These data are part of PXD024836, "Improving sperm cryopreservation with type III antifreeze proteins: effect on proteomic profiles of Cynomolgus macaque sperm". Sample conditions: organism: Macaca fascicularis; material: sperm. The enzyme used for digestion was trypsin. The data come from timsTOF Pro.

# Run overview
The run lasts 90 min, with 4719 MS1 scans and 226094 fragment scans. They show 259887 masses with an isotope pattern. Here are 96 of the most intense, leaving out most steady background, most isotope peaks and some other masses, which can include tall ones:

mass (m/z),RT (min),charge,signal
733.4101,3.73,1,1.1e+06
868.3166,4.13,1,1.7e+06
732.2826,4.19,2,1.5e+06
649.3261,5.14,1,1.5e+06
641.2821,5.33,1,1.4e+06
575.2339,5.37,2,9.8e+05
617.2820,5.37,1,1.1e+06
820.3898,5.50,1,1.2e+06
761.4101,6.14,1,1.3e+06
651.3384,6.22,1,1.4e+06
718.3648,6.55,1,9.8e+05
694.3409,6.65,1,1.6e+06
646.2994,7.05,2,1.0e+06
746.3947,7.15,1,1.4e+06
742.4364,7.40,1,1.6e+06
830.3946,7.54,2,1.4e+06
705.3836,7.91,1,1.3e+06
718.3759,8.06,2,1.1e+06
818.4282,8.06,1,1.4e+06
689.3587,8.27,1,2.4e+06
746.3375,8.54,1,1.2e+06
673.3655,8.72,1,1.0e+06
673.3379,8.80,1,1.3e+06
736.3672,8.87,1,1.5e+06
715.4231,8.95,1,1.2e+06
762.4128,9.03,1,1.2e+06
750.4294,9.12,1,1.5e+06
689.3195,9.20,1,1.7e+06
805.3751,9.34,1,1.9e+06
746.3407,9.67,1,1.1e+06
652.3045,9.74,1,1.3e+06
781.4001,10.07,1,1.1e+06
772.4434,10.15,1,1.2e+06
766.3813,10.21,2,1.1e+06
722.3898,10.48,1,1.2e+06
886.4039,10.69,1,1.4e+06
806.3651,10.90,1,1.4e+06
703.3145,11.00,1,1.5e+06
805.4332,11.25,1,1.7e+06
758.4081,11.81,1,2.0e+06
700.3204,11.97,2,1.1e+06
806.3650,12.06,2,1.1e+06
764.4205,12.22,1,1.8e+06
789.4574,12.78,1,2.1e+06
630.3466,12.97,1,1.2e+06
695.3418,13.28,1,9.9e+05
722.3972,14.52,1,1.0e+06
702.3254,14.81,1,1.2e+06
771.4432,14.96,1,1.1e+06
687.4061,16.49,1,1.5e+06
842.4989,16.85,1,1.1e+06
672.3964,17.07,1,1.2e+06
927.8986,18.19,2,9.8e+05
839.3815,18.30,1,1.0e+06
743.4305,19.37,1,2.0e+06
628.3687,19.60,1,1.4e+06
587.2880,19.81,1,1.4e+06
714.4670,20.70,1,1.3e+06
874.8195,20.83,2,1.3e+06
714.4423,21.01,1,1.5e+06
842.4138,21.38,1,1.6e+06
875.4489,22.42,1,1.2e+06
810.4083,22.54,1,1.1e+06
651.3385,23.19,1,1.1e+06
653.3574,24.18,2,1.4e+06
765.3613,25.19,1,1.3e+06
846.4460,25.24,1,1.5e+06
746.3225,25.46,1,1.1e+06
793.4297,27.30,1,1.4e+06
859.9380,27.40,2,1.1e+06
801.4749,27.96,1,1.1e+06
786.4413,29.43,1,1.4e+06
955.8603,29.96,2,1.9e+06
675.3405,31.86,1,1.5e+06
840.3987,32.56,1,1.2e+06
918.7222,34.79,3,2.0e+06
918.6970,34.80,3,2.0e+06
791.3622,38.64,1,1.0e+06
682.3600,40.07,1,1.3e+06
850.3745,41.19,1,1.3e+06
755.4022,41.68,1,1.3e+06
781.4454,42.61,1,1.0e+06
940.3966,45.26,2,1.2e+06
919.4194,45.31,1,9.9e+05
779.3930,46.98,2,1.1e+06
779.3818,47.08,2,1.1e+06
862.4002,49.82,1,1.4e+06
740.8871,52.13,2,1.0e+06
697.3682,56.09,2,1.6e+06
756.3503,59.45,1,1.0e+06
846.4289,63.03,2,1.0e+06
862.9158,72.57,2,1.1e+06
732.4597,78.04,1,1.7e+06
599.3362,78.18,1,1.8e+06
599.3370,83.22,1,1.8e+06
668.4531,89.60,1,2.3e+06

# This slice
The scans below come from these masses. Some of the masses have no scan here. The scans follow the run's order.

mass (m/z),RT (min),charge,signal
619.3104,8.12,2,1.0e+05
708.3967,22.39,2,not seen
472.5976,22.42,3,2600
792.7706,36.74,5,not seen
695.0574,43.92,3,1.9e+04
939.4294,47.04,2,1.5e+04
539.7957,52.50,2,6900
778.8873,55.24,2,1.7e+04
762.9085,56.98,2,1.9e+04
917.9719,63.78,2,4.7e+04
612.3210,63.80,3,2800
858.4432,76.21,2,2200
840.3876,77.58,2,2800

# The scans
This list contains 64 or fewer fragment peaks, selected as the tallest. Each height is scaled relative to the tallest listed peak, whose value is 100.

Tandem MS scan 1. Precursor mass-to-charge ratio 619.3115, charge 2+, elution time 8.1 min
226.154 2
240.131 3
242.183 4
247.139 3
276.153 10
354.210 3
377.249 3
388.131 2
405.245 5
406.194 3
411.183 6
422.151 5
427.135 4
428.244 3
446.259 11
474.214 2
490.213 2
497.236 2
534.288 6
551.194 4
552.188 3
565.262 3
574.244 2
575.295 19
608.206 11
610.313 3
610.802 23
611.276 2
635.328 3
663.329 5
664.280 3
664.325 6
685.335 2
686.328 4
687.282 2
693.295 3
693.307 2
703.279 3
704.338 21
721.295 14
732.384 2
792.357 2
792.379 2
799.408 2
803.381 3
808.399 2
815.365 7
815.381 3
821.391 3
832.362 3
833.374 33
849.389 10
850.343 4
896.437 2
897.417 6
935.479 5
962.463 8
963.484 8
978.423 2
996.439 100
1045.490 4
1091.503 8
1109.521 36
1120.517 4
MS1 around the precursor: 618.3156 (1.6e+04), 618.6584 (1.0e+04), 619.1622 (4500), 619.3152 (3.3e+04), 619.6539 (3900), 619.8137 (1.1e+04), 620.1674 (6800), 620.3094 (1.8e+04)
Peptide candidates:
1) KIYEEEGLEK, 0.99
What each peak is:
226.154 2 n/a
240.131 3 n/a
242.183 4 b(2)+
247.139 3 n/a
276.153 10 y(2)+
354.210 3 n/a
377.249 3 a(3)+
388.131 2 internal EEE
405.245 5 b(3)+
406.194 3 internal IYE
411.183 6 n/a
422.151 5 internal YEE
427.135 4 n/a
428.244 3 y(4)-H2O+
446.259 11 y(4)+
474.214 2 n/a
490.213 2 y(8)-NH3++
497.236 2 n/a
534.288 6 b(4)+
551.194 4 internal YEEE
552.188 3 n/a
565.262 3 n/a
574.244 2 n/a
575.295 19 y(5)+
608.206 11 n/a
610.313 3 precursor-H2O++
610.802 23 precursor-NH3++
611.276 2 n/a
635.328 3 a(5)+
663.329 5 b(5)+
664.280 3 n/a
664.325 6 n/a
685.335 2 n/a
686.328 4 y(6)-H2O+
687.282 2 n/a
693.295 3 n/a
693.307 2 n/a
703.279 3 n/a
704.338 21 y(6)+
721.295 14 n/a
732.384 2 n/a
792.357 2 n/a
792.379 2 b(6)+
799.408 2 n/a
803.381 3 n/a
808.399 2 n/a
815.365 7 n/a
815.381 3 y(7)-H2O+
821.391 3 a(7)+
832.362 3 b(7)-NH3+
833.374 33 y(7)+
849.389 10 b(7)+
850.343 4 n/a
896.437 2 n/a
897.417 6 n/a
935.479 5 n/a
962.463 8 b(8)+
963.484 8 n/a
978.423 2 y(8)-H2O+
996.439 100 y(8)+
1045.490 4 n/a
1091.503 8 b(9)+
1109.521 36 y(9)+
1120.517 4 n/a

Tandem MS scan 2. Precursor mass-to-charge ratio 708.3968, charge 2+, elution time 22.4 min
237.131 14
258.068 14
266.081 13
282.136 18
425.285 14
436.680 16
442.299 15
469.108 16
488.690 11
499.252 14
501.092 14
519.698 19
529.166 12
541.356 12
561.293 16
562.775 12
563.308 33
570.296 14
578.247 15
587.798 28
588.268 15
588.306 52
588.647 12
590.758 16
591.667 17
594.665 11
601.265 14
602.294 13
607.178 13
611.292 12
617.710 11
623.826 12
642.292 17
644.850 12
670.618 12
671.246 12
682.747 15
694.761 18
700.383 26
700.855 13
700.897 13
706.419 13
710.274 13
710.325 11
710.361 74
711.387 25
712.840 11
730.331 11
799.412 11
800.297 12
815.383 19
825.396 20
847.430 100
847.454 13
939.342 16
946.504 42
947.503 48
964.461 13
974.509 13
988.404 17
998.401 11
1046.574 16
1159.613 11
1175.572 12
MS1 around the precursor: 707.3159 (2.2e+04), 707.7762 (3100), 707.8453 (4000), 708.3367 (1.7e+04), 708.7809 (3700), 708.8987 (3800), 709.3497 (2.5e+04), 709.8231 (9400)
Peptide candidates:
1) KIEVVHFTSLSR, 0.90
What each peak is:
237.131 14 n/a
258.068 14 n/a
266.081 13 n/a
282.136 18 n/a
425.285 14 n/a
436.680 16 n/a
442.299 15 n/a
469.108 16 n/a
488.690 11 n/a
499.252 14 n/a
501.092 14 n/a
519.698 19 n/a
529.166 12 n/a
541.356 12 n/a
561.293 16 n/a
562.775 12 n/a
563.308 33 y(5)+
570.296 14 n/a
578.247 15 n/a
587.798 28 n/a
588.268 15 n/a
588.306 52 n/a
588.647 12 n/a
590.758 16 n/a
591.667 17 n/a
594.665 11 n/a
601.265 14 n/a
602.294 13 n/a
607.178 13 n/a
611.292 12 n/a
617.710 11 n/a
623.826 12 n/a
642.292 17 n/a
644.850 12 n/a
670.618 12 n/a
671.246 12 n/a
682.747 15 n/a
694.761 18 n/a
700.383 26 n/a
700.855 13 n/a
700.897 13 n/a
706.419 13 b(6)+
710.274 13 n/a
710.325 11 n/a
710.361 74 n/a
711.387 25 n/a
712.840 11 n/a
730.331 11 n/a
799.412 11 n/a
800.297 12 n/a
815.383 19 n/a
825.396 20 n/a
847.430 100 n/a
847.454 13 y(7)+
939.342 16 n/a
946.504 42 y(8)+
947.503 48 y(8)+ 13C
964.461 13 n/a
974.509 13 n/a
988.404 17 n/a
998.401 11 n/a
1046.574 16 n/a
1159.613 11 n/a
1175.572 12 n/a

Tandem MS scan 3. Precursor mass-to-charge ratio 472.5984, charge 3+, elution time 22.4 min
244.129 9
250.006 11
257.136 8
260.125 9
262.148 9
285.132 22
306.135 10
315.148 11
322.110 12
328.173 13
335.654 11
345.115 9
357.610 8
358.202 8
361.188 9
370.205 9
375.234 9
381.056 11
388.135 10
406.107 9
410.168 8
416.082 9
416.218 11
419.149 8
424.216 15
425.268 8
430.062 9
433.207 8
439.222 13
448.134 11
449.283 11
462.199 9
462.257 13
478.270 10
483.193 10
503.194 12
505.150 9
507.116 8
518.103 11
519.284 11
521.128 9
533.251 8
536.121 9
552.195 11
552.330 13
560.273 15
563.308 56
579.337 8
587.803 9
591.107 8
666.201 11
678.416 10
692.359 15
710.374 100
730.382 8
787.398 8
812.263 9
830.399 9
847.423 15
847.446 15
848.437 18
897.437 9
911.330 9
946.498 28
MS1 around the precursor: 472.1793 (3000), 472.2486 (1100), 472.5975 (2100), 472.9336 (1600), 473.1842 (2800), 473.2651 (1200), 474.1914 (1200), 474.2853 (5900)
Peptide candidates:
1) KIEVVHFTSLSR, 0.99
What each peak is:
244.129 9 n/a
250.006 11 n/a
257.136 8 n/a
260.125 9 n/a
262.148 9 y(2)+
285.132 22 n/a
306.135 10 n/a
315.148 11 n/a
322.110 12 n/a
328.173 13 n/a
335.654 11 n/a
345.115 9 n/a
357.610 8 n/a
358.202 8 y(3)-NH3+
361.188 9 n/a
370.205 9 n/a
375.234 9 y(3)+
381.056 11 n/a
388.135 10 n/a
406.107 9 n/a
410.168 8 n/a
416.082 9 n/a
416.218 11 n/a
419.149 8 n/a
424.216 15 y(7)++
425.268 8 n/a
430.062 9 n/a
433.207 8 n/a
439.222 13 n/a
448.134 11 n/a
449.283 11 n/a
462.199 9 n/a
462.257 13 y(4)+
478.270 10 n/a
483.193 10 n/a
503.194 12 n/a
505.150 9 n/a
507.116 8 n/a
518.103 11 n/a
519.284 11 n/a
521.128 9 n/a
533.251 8 n/a
536.121 9 n/a
552.195 11 n/a
552.330 13 b(5)-NH3+
560.273 15 n/a
563.308 56 y(5)+
579.337 8 n/a
587.803 9 y(10)++
591.107 8 n/a
666.201 11 n/a
678.416 10 n/a
692.359 15 y(6)-H2O+
710.374 100 y(6)+
730.382 8 n/a
787.398 8 n/a
812.263 9 n/a
830.399 9 y(7)-NH3+
847.423 15 y(7)+
847.446 15 n/a
848.437 18 n/a
897.437 9 n/a
911.330 9 n/a
946.498 28 y(8)+

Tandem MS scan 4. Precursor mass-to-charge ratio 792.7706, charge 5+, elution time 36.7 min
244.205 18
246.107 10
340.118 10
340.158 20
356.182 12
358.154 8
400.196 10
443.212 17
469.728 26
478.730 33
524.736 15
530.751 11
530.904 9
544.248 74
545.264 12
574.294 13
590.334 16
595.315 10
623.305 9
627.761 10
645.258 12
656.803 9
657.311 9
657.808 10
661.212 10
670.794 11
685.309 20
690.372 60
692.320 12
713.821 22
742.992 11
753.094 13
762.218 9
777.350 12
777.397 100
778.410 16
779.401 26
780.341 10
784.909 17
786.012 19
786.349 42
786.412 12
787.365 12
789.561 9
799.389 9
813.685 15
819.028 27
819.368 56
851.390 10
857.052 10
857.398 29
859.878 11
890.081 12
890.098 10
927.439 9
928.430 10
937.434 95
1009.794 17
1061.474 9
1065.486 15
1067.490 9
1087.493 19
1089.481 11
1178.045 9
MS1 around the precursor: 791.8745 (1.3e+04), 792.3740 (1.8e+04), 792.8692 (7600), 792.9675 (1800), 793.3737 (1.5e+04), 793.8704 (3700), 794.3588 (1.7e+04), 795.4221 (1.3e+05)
Peptide candidates:
1) GTRC(+57.02)IHSGAM(+15.99)PQNYQDSLGHEVIVNNQC(+57.02)STNSLQK, 0.80
What each peak is:
244.205 18 n/a
246.107 10 n/a
340.118 10 n/a
340.158 20 internal PQN
356.182 12 n/a
358.154 8 n/a
400.196 10 n/a
443.212 17 n/a
469.728 26 n/a
478.730 33 n/a
524.736 15 y(9)-NH3++
530.751 11 n/a
530.904 9 n/a
544.248 74 b(10)++
545.264 12 n/a
574.294 13 n/a
590.334 16 n/a
595.315 10 n/a
623.305 9 n/a
627.761 10 n/a
645.258 12 n/a
656.803 9 b(12)++
657.311 9 n/a
657.808 10 n/a
661.212 10 n/a
670.794 11 n/a
685.309 20 n/a
690.372 60 y(6)+
692.320 12 n/a
713.821 22 b(13)++
742.992 11 b(20)+++
753.094 13 n/a
762.218 9 n/a
777.350 12 n/a
777.397 100 y(7)+
778.410 16 n/a
779.401 26 n/a
780.341 10 n/a
784.909 17 n/a
786.012 19 b(21)+++
786.349 42 b(14)-H2O++
786.412 12 n/a
787.365 12 n/a
789.561 9 n/a
799.389 9 n/a
813.685 15 n/a
819.028 27 b(22)+++
819.368 56 b(22)+++ 13C
851.390 10 b(8)-H2O+
857.052 10 n/a
857.398 29 n/a
859.878 11 n/a
890.081 12 n/a
890.098 10 n/a
927.439 9 y(16)-NH3++
928.430 10 n/a
937.434 95 y(8)+
1009.794 17 n/a
1061.474 9 n/a
1065.486 15 y(9)+
1067.490 9 n/a
1087.493 19 b(10)+
1089.481 11 n/a
1178.045 9 n/a

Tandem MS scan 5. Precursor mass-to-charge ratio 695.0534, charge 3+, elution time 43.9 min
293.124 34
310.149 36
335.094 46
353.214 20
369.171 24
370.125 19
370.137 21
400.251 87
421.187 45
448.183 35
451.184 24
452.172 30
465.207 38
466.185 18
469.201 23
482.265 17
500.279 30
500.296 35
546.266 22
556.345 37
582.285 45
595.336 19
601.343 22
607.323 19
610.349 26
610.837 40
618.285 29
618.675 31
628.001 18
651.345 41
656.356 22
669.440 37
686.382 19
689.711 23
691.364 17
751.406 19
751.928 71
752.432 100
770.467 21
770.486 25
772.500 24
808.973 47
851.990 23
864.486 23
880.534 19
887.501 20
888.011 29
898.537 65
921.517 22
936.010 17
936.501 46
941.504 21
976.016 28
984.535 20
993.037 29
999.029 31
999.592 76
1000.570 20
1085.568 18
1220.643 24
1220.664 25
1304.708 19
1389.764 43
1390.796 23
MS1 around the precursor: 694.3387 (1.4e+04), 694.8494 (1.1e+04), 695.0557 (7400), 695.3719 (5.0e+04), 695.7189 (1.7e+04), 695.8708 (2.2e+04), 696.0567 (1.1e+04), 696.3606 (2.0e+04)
Peptide candidates: none found

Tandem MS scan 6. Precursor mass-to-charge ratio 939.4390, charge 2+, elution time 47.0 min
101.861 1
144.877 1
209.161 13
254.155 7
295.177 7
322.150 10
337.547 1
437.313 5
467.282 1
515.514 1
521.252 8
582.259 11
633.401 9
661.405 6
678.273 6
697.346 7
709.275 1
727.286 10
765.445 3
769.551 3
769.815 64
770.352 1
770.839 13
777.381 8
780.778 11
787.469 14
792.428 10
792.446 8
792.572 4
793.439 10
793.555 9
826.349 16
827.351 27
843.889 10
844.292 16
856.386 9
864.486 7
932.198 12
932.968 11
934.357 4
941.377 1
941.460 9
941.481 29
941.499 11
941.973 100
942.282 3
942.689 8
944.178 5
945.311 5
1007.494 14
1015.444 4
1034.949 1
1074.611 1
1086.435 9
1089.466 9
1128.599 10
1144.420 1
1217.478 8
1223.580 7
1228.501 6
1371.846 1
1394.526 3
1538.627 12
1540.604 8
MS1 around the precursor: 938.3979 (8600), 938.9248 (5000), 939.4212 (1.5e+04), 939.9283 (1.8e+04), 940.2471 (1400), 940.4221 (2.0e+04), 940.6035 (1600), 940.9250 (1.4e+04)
Peptide candidates:
1) LILPSHMAC(+57.02)C(+57.02)LC(+57.02)QFK, 0.90
What each peak is:
101.861 1 n/a
144.877 1 n/a
209.161 13 b(2)-H2O+
254.155 7 n/a
295.177 7 n/a
322.150 10 internal PSH
337.547 1 n/a
437.313 5 b(4)+
467.282 1 n/a
515.514 1 n/a
521.252 8 n/a
582.259 11 y(4)+
633.401 9 a(6)+
661.405 6 b(6)+
678.273 6 n/a
697.346 7 n/a
709.275 1 n/a
727.286 10 n/a
765.445 3 n/a
769.551 3 n/a
769.815 64 y(12)++
770.352 1 n/a
770.839 13 n/a
777.381 8 n/a
780.778 11 n/a
787.469 14 n/a
792.428 10 n/a
792.446 8 b(7)+
792.572 4 n/a
793.439 10 n/a
793.555 9 n/a
826.349 16 y(13)++
827.351 27 n/a
843.889 10 n/a
844.292 16 n/a
856.386 9 n/a
864.486 7 n/a
932.198 12 n/a
932.968 11 n/a
934.357 4 n/a
941.377 1 n/a
941.460 9 n/a
941.481 29 n/a
941.499 11 n/a
941.973 100 n/a
942.282 3 n/a
942.689 8 n/a
944.178 5 n/a
945.311 5 n/a
1007.494 14 n/a
1015.444 4 n/a
1034.949 1 n/a
1074.611 1 n/a
1086.435 9 y(8)+
1089.466 9 n/a
1128.599 10 n/a
1144.420 1 n/a
1217.478 8 y(9)+
1223.580 7 n/a
1228.501 6 n/a
1371.846 1 n/a
1394.526 3 n/a
1538.627 12 y(12)+
1540.604 8 n/a

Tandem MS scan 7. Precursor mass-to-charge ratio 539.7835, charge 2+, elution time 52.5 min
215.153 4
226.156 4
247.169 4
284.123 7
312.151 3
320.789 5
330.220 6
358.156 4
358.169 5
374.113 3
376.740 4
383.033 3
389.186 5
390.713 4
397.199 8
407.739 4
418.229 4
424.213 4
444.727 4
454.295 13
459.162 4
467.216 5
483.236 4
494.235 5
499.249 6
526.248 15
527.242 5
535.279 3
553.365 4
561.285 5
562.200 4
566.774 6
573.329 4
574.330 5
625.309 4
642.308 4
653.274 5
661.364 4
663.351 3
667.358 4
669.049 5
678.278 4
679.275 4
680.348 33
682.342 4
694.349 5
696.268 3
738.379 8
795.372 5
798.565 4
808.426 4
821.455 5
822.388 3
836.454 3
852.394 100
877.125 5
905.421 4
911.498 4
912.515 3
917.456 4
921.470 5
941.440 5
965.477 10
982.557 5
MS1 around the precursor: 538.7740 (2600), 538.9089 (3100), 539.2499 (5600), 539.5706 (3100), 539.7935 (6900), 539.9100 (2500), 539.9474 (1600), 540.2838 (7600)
Peptide candidates:
1) LLGDMNFLR, 0.98
What each peak is:
215.153 4 n/a
226.156 4 n/a
247.169 4 n/a
284.123 7 n/a
312.151 3 n/a
320.789 5 n/a
330.220 6 n/a
358.156 4 n/a
358.169 5 n/a
374.113 3 n/a
376.740 4 n/a
383.033 3 n/a
389.186 5 y(6)-H2O++
390.713 4 n/a
397.199 8 n/a
407.739 4 n/a
418.229 4 n/a
424.213 4 n/a
444.727 4 n/a
454.295 13 n/a
459.162 4 n/a
467.216 5 n/a
483.236 4 n/a
494.235 5 n/a
499.249 6 n/a
526.248 15 n/a
527.242 5 n/a
535.279 3 n/a
553.365 4 n/a
561.285 5 n/a
562.200 4 n/a
566.774 6 n/a
573.329 4 n/a
574.330 5 n/a
625.309 4 n/a
642.308 4 n/a
653.274 5 n/a
661.364 4 n/a
663.351 3 n/a
667.358 4 n/a
669.049 5 n/a
678.278 4 n/a
679.275 4 n/a
680.348 33 y(5)+
682.342 4 n/a
694.349 5 n/a
696.268 3 n/a
738.379 8 n/a
795.372 5 y(6)+
798.565 4 n/a
808.426 4 n/a
821.455 5 n/a
822.388 3 n/a
836.454 3 n/a
852.394 100 y(7)+
877.125 5 n/a
905.421 4 n/a
911.498 4 n/a
912.515 3 n/a
917.456 4 n/a
921.470 5 n/a
941.440 5 n/a
965.477 10 y(8)+
982.557 5 n/a

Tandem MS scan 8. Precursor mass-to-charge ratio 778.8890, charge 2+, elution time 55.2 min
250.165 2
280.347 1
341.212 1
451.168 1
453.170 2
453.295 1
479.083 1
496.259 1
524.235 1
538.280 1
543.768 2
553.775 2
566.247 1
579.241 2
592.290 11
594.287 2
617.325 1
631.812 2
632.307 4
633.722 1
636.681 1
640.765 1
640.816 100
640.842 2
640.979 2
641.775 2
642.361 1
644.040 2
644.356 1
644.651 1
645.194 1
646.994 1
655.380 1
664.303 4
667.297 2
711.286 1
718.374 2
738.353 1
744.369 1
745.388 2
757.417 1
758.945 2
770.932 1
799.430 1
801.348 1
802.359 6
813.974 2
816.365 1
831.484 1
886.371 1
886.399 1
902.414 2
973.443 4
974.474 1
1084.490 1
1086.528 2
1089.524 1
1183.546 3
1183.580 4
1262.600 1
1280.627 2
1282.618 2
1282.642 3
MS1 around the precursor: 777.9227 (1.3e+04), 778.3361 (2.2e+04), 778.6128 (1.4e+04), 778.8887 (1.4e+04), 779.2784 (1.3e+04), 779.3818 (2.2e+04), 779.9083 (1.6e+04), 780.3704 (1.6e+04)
Peptide candidates:
1) YIPPLATHTIC(+57.02)DR, 0.99
What each peak is:
250.165 2 n/a
280.347 1 n/a
341.212 1 n/a
451.168 1 n/a
453.170 2 n/a
453.295 1 n/a
479.083 1 n/a
496.259 1 n/a
524.235 1 n/a
538.280 1 n/a
543.768 2 y(9)++
553.775 2 n/a
566.247 1 n/a
579.241 2 n/a
592.290 11 y(10)++
594.287 2 n/a
617.325 1 n/a
631.812 2 y(11)-H2O++
632.307 4 y(11)-NH3++
633.722 1 n/a
636.681 1 n/a
640.765 1 n/a
640.816 100 y(11)++
640.842 2 n/a
640.979 2 n/a
641.775 2 n/a
642.361 1 n/a
644.040 2 n/a
644.356 1 n/a
644.651 1 n/a
645.194 1 n/a
646.994 1 n/a
655.380 1 b(6)+
664.303 4 y(5)+
667.297 2 n/a
711.286 1 n/a
718.374 2 n/a
738.353 1 n/a
744.369 1 n/a
745.388 2 n/a
757.417 1 n/a
758.945 2 n/a
770.932 1 n/a
799.430 1 n/a
801.348 1 n/a
802.359 6 n/a
813.974 2 n/a
816.365 1 n/a
831.484 1 n/a
886.371 1 n/a
886.399 1 n/a
902.414 2 y(7)+
973.443 4 y(8)+
974.474 1 n/a
1084.490 1 n/a
1086.528 2 y(9)+
1089.524 1 n/a
1183.546 3 n/a
1183.580 4 y(10)+
1262.600 1 n/a
1280.627 2 y(11)+
1282.618 2 n/a
1282.642 3 n/a

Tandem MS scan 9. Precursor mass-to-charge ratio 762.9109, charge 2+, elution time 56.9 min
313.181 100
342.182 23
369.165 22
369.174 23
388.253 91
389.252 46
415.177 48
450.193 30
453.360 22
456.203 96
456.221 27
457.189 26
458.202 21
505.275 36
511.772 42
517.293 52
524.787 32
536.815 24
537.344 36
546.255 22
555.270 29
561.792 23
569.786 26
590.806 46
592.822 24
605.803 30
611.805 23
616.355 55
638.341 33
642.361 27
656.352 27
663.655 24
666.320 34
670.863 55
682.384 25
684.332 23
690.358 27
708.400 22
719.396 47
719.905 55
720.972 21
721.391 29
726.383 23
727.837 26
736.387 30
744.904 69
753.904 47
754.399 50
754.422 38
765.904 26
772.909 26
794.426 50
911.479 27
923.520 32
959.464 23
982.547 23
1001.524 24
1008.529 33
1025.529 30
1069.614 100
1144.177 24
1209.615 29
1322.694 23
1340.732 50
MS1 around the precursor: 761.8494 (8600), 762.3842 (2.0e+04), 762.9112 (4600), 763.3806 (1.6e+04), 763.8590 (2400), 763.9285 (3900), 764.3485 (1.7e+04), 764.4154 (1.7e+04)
Peptide candidates:
1) SPGVDPLKDVEALGK, 0.99
What each peak is:
313.181 100 n/a
342.182 23 n/a
369.165 22 n/a
369.174 23 internal PGVD
388.253 91 y(4)+
389.252 46 n/a
415.177 48 internal DVEA
450.193 30 n/a
453.360 22 n/a
456.203 96 b(5)+
456.221 27 n/a
457.189 26 n/a
458.202 21 n/a
505.275 36 n/a
511.772 42 n/a
517.293 52 y(5)+
524.787 32 n/a
536.815 24 n/a
537.344 36 n/a
546.255 22 n/a
555.270 29 n/a
561.792 23 n/a
569.786 26 n/a
590.806 46 n/a
592.822 24 y(11)++
605.803 30 n/a
611.805 23 n/a
616.355 55 y(6)+
638.341 33 n/a
642.361 27 y(12)++
656.352 27 n/a
663.655 24 n/a
666.320 34 n/a
670.863 55 y(13)++
682.384 25 n/a
684.332 23 n/a
690.358 27 n/a
708.400 22 n/a
719.396 47 y(14)++
719.905 55 n/a
720.972 21 n/a
721.391 29 n/a
726.383 23 n/a
727.837 26 n/a
736.387 30 n/a
744.904 69 n/a
753.904 47 precursor-H2O++
754.399 50 precursor-NH3++
754.422 38 n/a
765.904 26 n/a
772.909 26 n/a
794.426 50 b(8)+
911.479 27 n/a
923.520 32 n/a
959.464 23 n/a
982.547 23 n/a
1001.524 24 n/a
1008.529 33 b(10)+
1025.529 30 n/a
1069.614 100 y(10)+
1144.177 24 n/a
1209.615 29 n/a
1322.694 23 y(13)-H2O+
1340.732 50 y(13)+

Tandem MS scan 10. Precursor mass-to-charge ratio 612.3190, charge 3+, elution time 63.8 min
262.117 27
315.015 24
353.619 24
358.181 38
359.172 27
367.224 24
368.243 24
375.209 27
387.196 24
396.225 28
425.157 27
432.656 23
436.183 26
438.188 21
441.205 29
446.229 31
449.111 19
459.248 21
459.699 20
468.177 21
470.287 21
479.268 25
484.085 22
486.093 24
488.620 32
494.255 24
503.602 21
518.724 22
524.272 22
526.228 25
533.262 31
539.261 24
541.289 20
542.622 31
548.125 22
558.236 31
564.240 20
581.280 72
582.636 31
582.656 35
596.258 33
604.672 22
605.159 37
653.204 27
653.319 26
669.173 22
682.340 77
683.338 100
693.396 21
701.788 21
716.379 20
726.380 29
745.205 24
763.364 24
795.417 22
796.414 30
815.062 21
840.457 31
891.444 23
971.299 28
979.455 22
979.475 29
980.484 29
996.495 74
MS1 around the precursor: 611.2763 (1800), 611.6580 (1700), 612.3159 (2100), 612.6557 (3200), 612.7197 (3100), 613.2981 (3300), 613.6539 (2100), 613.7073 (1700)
Peptide candidates:
1) IAELNANLSNLTSAFEK, 0.90
What each peak is:
262.117 27 n/a
315.015 24 n/a
353.619 24 n/a
358.181 38 n/a
359.172 27 n/a
367.224 24 n/a
368.243 24 n/a
375.209 27 n/a
387.196 24 n/a
396.225 28 n/a
425.157 27 n/a
432.656 23 n/a
436.183 26 n/a
438.188 21 n/a
441.205 29 n/a
446.229 31 y(8)-H2O++
449.111 19 n/a
459.248 21 n/a
459.699 20 n/a
468.177 21 n/a
470.287 21 n/a
479.268 25 n/a
484.085 22 n/a
486.093 24 n/a
488.620 32 n/a
494.255 24 y(4)+
503.602 21 n/a
518.724 22 n/a
524.272 22 b(5)-NH3+
526.228 25 n/a
533.262 31 n/a
539.261 24 n/a
541.289 20 b(5)+
542.622 31 n/a
548.125 22 n/a
558.236 31 n/a
564.240 20 n/a
581.280 72 y(5)+
582.636 31 n/a
582.656 35 n/a
596.258 33 n/a
604.672 22 n/a
605.159 37 n/a
653.204 27 n/a
653.319 26 n/a
669.173 22 n/a
682.340 77 y(6)+
683.338 100 n/a
693.396 21 n/a
701.788 21 n/a
716.379 20 n/a
726.380 29 b(7)+
745.205 24 n/a
763.364 24 n/a
795.417 22 y(7)+
796.414 30 n/a
815.062 21 n/a
840.457 31 n/a
891.444 23 y(8)-H2O+
971.299 28 n/a
979.455 22 n/a
979.475 29 y(9)-NH3+
980.484 29 y(9)-NH3+ 13C
996.495 74 y(9)+

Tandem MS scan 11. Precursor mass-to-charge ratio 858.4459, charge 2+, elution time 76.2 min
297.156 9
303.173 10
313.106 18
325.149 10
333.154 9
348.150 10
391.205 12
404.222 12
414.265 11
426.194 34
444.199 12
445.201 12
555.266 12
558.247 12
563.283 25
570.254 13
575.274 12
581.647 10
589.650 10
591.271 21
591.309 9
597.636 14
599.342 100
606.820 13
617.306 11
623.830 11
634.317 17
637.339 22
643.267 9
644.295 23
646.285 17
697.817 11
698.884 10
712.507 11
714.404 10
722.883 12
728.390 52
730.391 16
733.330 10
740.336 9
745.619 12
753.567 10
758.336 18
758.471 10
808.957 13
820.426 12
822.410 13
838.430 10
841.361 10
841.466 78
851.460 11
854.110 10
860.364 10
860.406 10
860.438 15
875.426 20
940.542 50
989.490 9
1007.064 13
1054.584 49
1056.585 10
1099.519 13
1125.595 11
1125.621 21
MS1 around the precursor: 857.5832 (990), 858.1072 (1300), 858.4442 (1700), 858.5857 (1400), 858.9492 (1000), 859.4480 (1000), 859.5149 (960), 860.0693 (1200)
Peptide candidates:
1) ENSLFANVLEPVLDR, 0.90
What each peak is:
297.156 9 n/a
303.173 10 n/a
313.106 18 n/a
325.149 10 n/a
333.154 9 internal FAN
348.150 10 n/a
391.205 12 n/a
404.222 12 n/a
414.265 11 n/a
426.194 34 b(4)-H2O+
444.199 12 b(4)+
445.201 12 n/a
555.266 12 n/a
558.247 12 n/a
563.283 25 a(5)+
570.254 13 n/a
575.274 12 n/a
581.647 10 n/a
589.650 10 n/a
591.271 21 b(5)+
591.309 9 n/a
597.636 14 n/a
599.342 100 y(5)+
606.820 13 n/a
617.306 11 n/a
623.830 11 n/a
634.317 17 n/a
637.339 22 n/a
643.267 9 n/a
644.295 23 b(6)-H2O+
646.285 17 n/a
697.817 11 n/a
698.884 10 n/a
712.507 11 n/a
714.404 10 n/a
722.883 12 n/a
728.390 52 y(6)+
730.391 16 n/a
733.330 10 n/a
740.336 9 n/a
745.619 12 n/a
753.567 10 n/a
758.336 18 b(7)-H2O+
758.471 10 n/a
808.957 13 n/a
820.426 12 n/a
822.410 13 n/a
838.430 10 n/a
841.361 10 n/a
841.466 78 y(7)+
851.460 11 n/a
854.110 10 n/a
860.364 10 n/a
860.406 10 n/a
860.438 15 n/a
875.426 20 b(8)+
940.542 50 y(8)+
989.490 9 n/a
1007.064 13 n/a
1054.584 49 y(9)+
1056.585 10 n/a
1099.519 13 b(10)-H2O+
1125.595 11 n/a
1125.621 21 y(10)+

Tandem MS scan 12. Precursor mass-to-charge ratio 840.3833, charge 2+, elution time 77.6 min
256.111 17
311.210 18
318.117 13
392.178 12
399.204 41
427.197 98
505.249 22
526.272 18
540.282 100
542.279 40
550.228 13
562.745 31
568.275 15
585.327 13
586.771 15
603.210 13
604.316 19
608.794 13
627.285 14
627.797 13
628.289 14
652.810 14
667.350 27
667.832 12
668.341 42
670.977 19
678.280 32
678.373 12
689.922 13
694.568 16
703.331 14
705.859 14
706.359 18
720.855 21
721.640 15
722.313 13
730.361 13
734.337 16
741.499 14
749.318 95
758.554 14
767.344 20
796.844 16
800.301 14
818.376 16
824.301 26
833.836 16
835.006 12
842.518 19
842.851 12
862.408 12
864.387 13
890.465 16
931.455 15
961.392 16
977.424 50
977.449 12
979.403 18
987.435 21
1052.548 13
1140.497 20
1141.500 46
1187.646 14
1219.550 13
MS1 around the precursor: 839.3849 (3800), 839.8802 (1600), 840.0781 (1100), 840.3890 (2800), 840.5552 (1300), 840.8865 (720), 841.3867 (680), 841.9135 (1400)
Peptide candidates:
1) C(+39.99)AVILYDIAQC(+57.02)ENK, 0.65
What each peak is:
256.111 17 n/a
311.210 18 n/a
318.117 13 n/a
392.178 12 internal LYD
399.204 41 a(4)+
427.197 98 b(4)+
505.249 22 n/a
526.272 18 n/a
540.282 100 b(5)+
542.279 40 n/a
550.228 13 y(4)+
562.745 31 n/a
568.275 15 n/a
585.327 13 n/a
586.771 15 n/a
603.210 13 n/a
604.316 19 n/a
608.794 13 n/a
627.285 14 y(10)++
627.797 13 n/a
628.289 14 n/a
652.810 14 n/a
667.350 27 n/a
667.832 12 n/a
668.341 42 n/a
670.977 19 n/a
678.280 32 y(5)+
678.373 12 n/a
689.922 13 n/a
694.568 16 n/a
703.331 14 b(6)+
705.859 14 n/a
706.359 18 n/a
720.855 21 n/a
721.640 15 n/a
722.313 13 n/a
730.361 13 n/a
734.337 16 n/a
741.499 14 n/a
749.318 95 y(6)+
758.554 14 n/a
767.344 20 n/a
796.844 16 n/a
800.301 14 n/a
818.376 16 b(7)+
824.301 26 n/a
833.836 16 n/a
835.006 12 n/a
842.518 19 n/a
842.851 12 n/a
862.408 12 y(7)+
864.387 13 n/a
890.465 16 n/a
931.455 15 b(8)+
961.392 16 n/a
977.424 50 y(8)+
977.449 12 n/a
979.403 18 n/a
987.435 21 n/a
1052.548 13 n/a
1140.497 20 y(9)+
1141.500 46 n/a
1187.646 14 n/a
1219.550 13 n/a

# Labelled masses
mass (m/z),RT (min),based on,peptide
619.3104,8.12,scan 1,KIYEEEGLEK
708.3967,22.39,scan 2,KIEVVHFTSLSR
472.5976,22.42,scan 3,KIEVVHFTSLSR
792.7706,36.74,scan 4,GTRC(+57.02)IHSGAM(+15.99)PQNYQDSLGHEVIVNNQC(+57.02)STNSLQK (uncertain)
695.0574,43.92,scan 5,not assigned
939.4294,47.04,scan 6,LILPSHMAC(+57.02)C(+57.02)LC(+57.02)QFK
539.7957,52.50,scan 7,LLGDMNFLR
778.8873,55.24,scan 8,YIPPLATHTIC(+57.02)DR
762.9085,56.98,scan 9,SPGVDPLKDVEALGK
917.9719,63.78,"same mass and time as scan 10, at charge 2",IAELNANLSNLTSAFEK
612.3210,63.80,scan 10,IAELNANLSNLTSAFEK
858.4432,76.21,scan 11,ENSLFANVLEPVLDR
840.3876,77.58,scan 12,C(+39.99)AVILYDIAQC(+57.02)ENK (uncertain)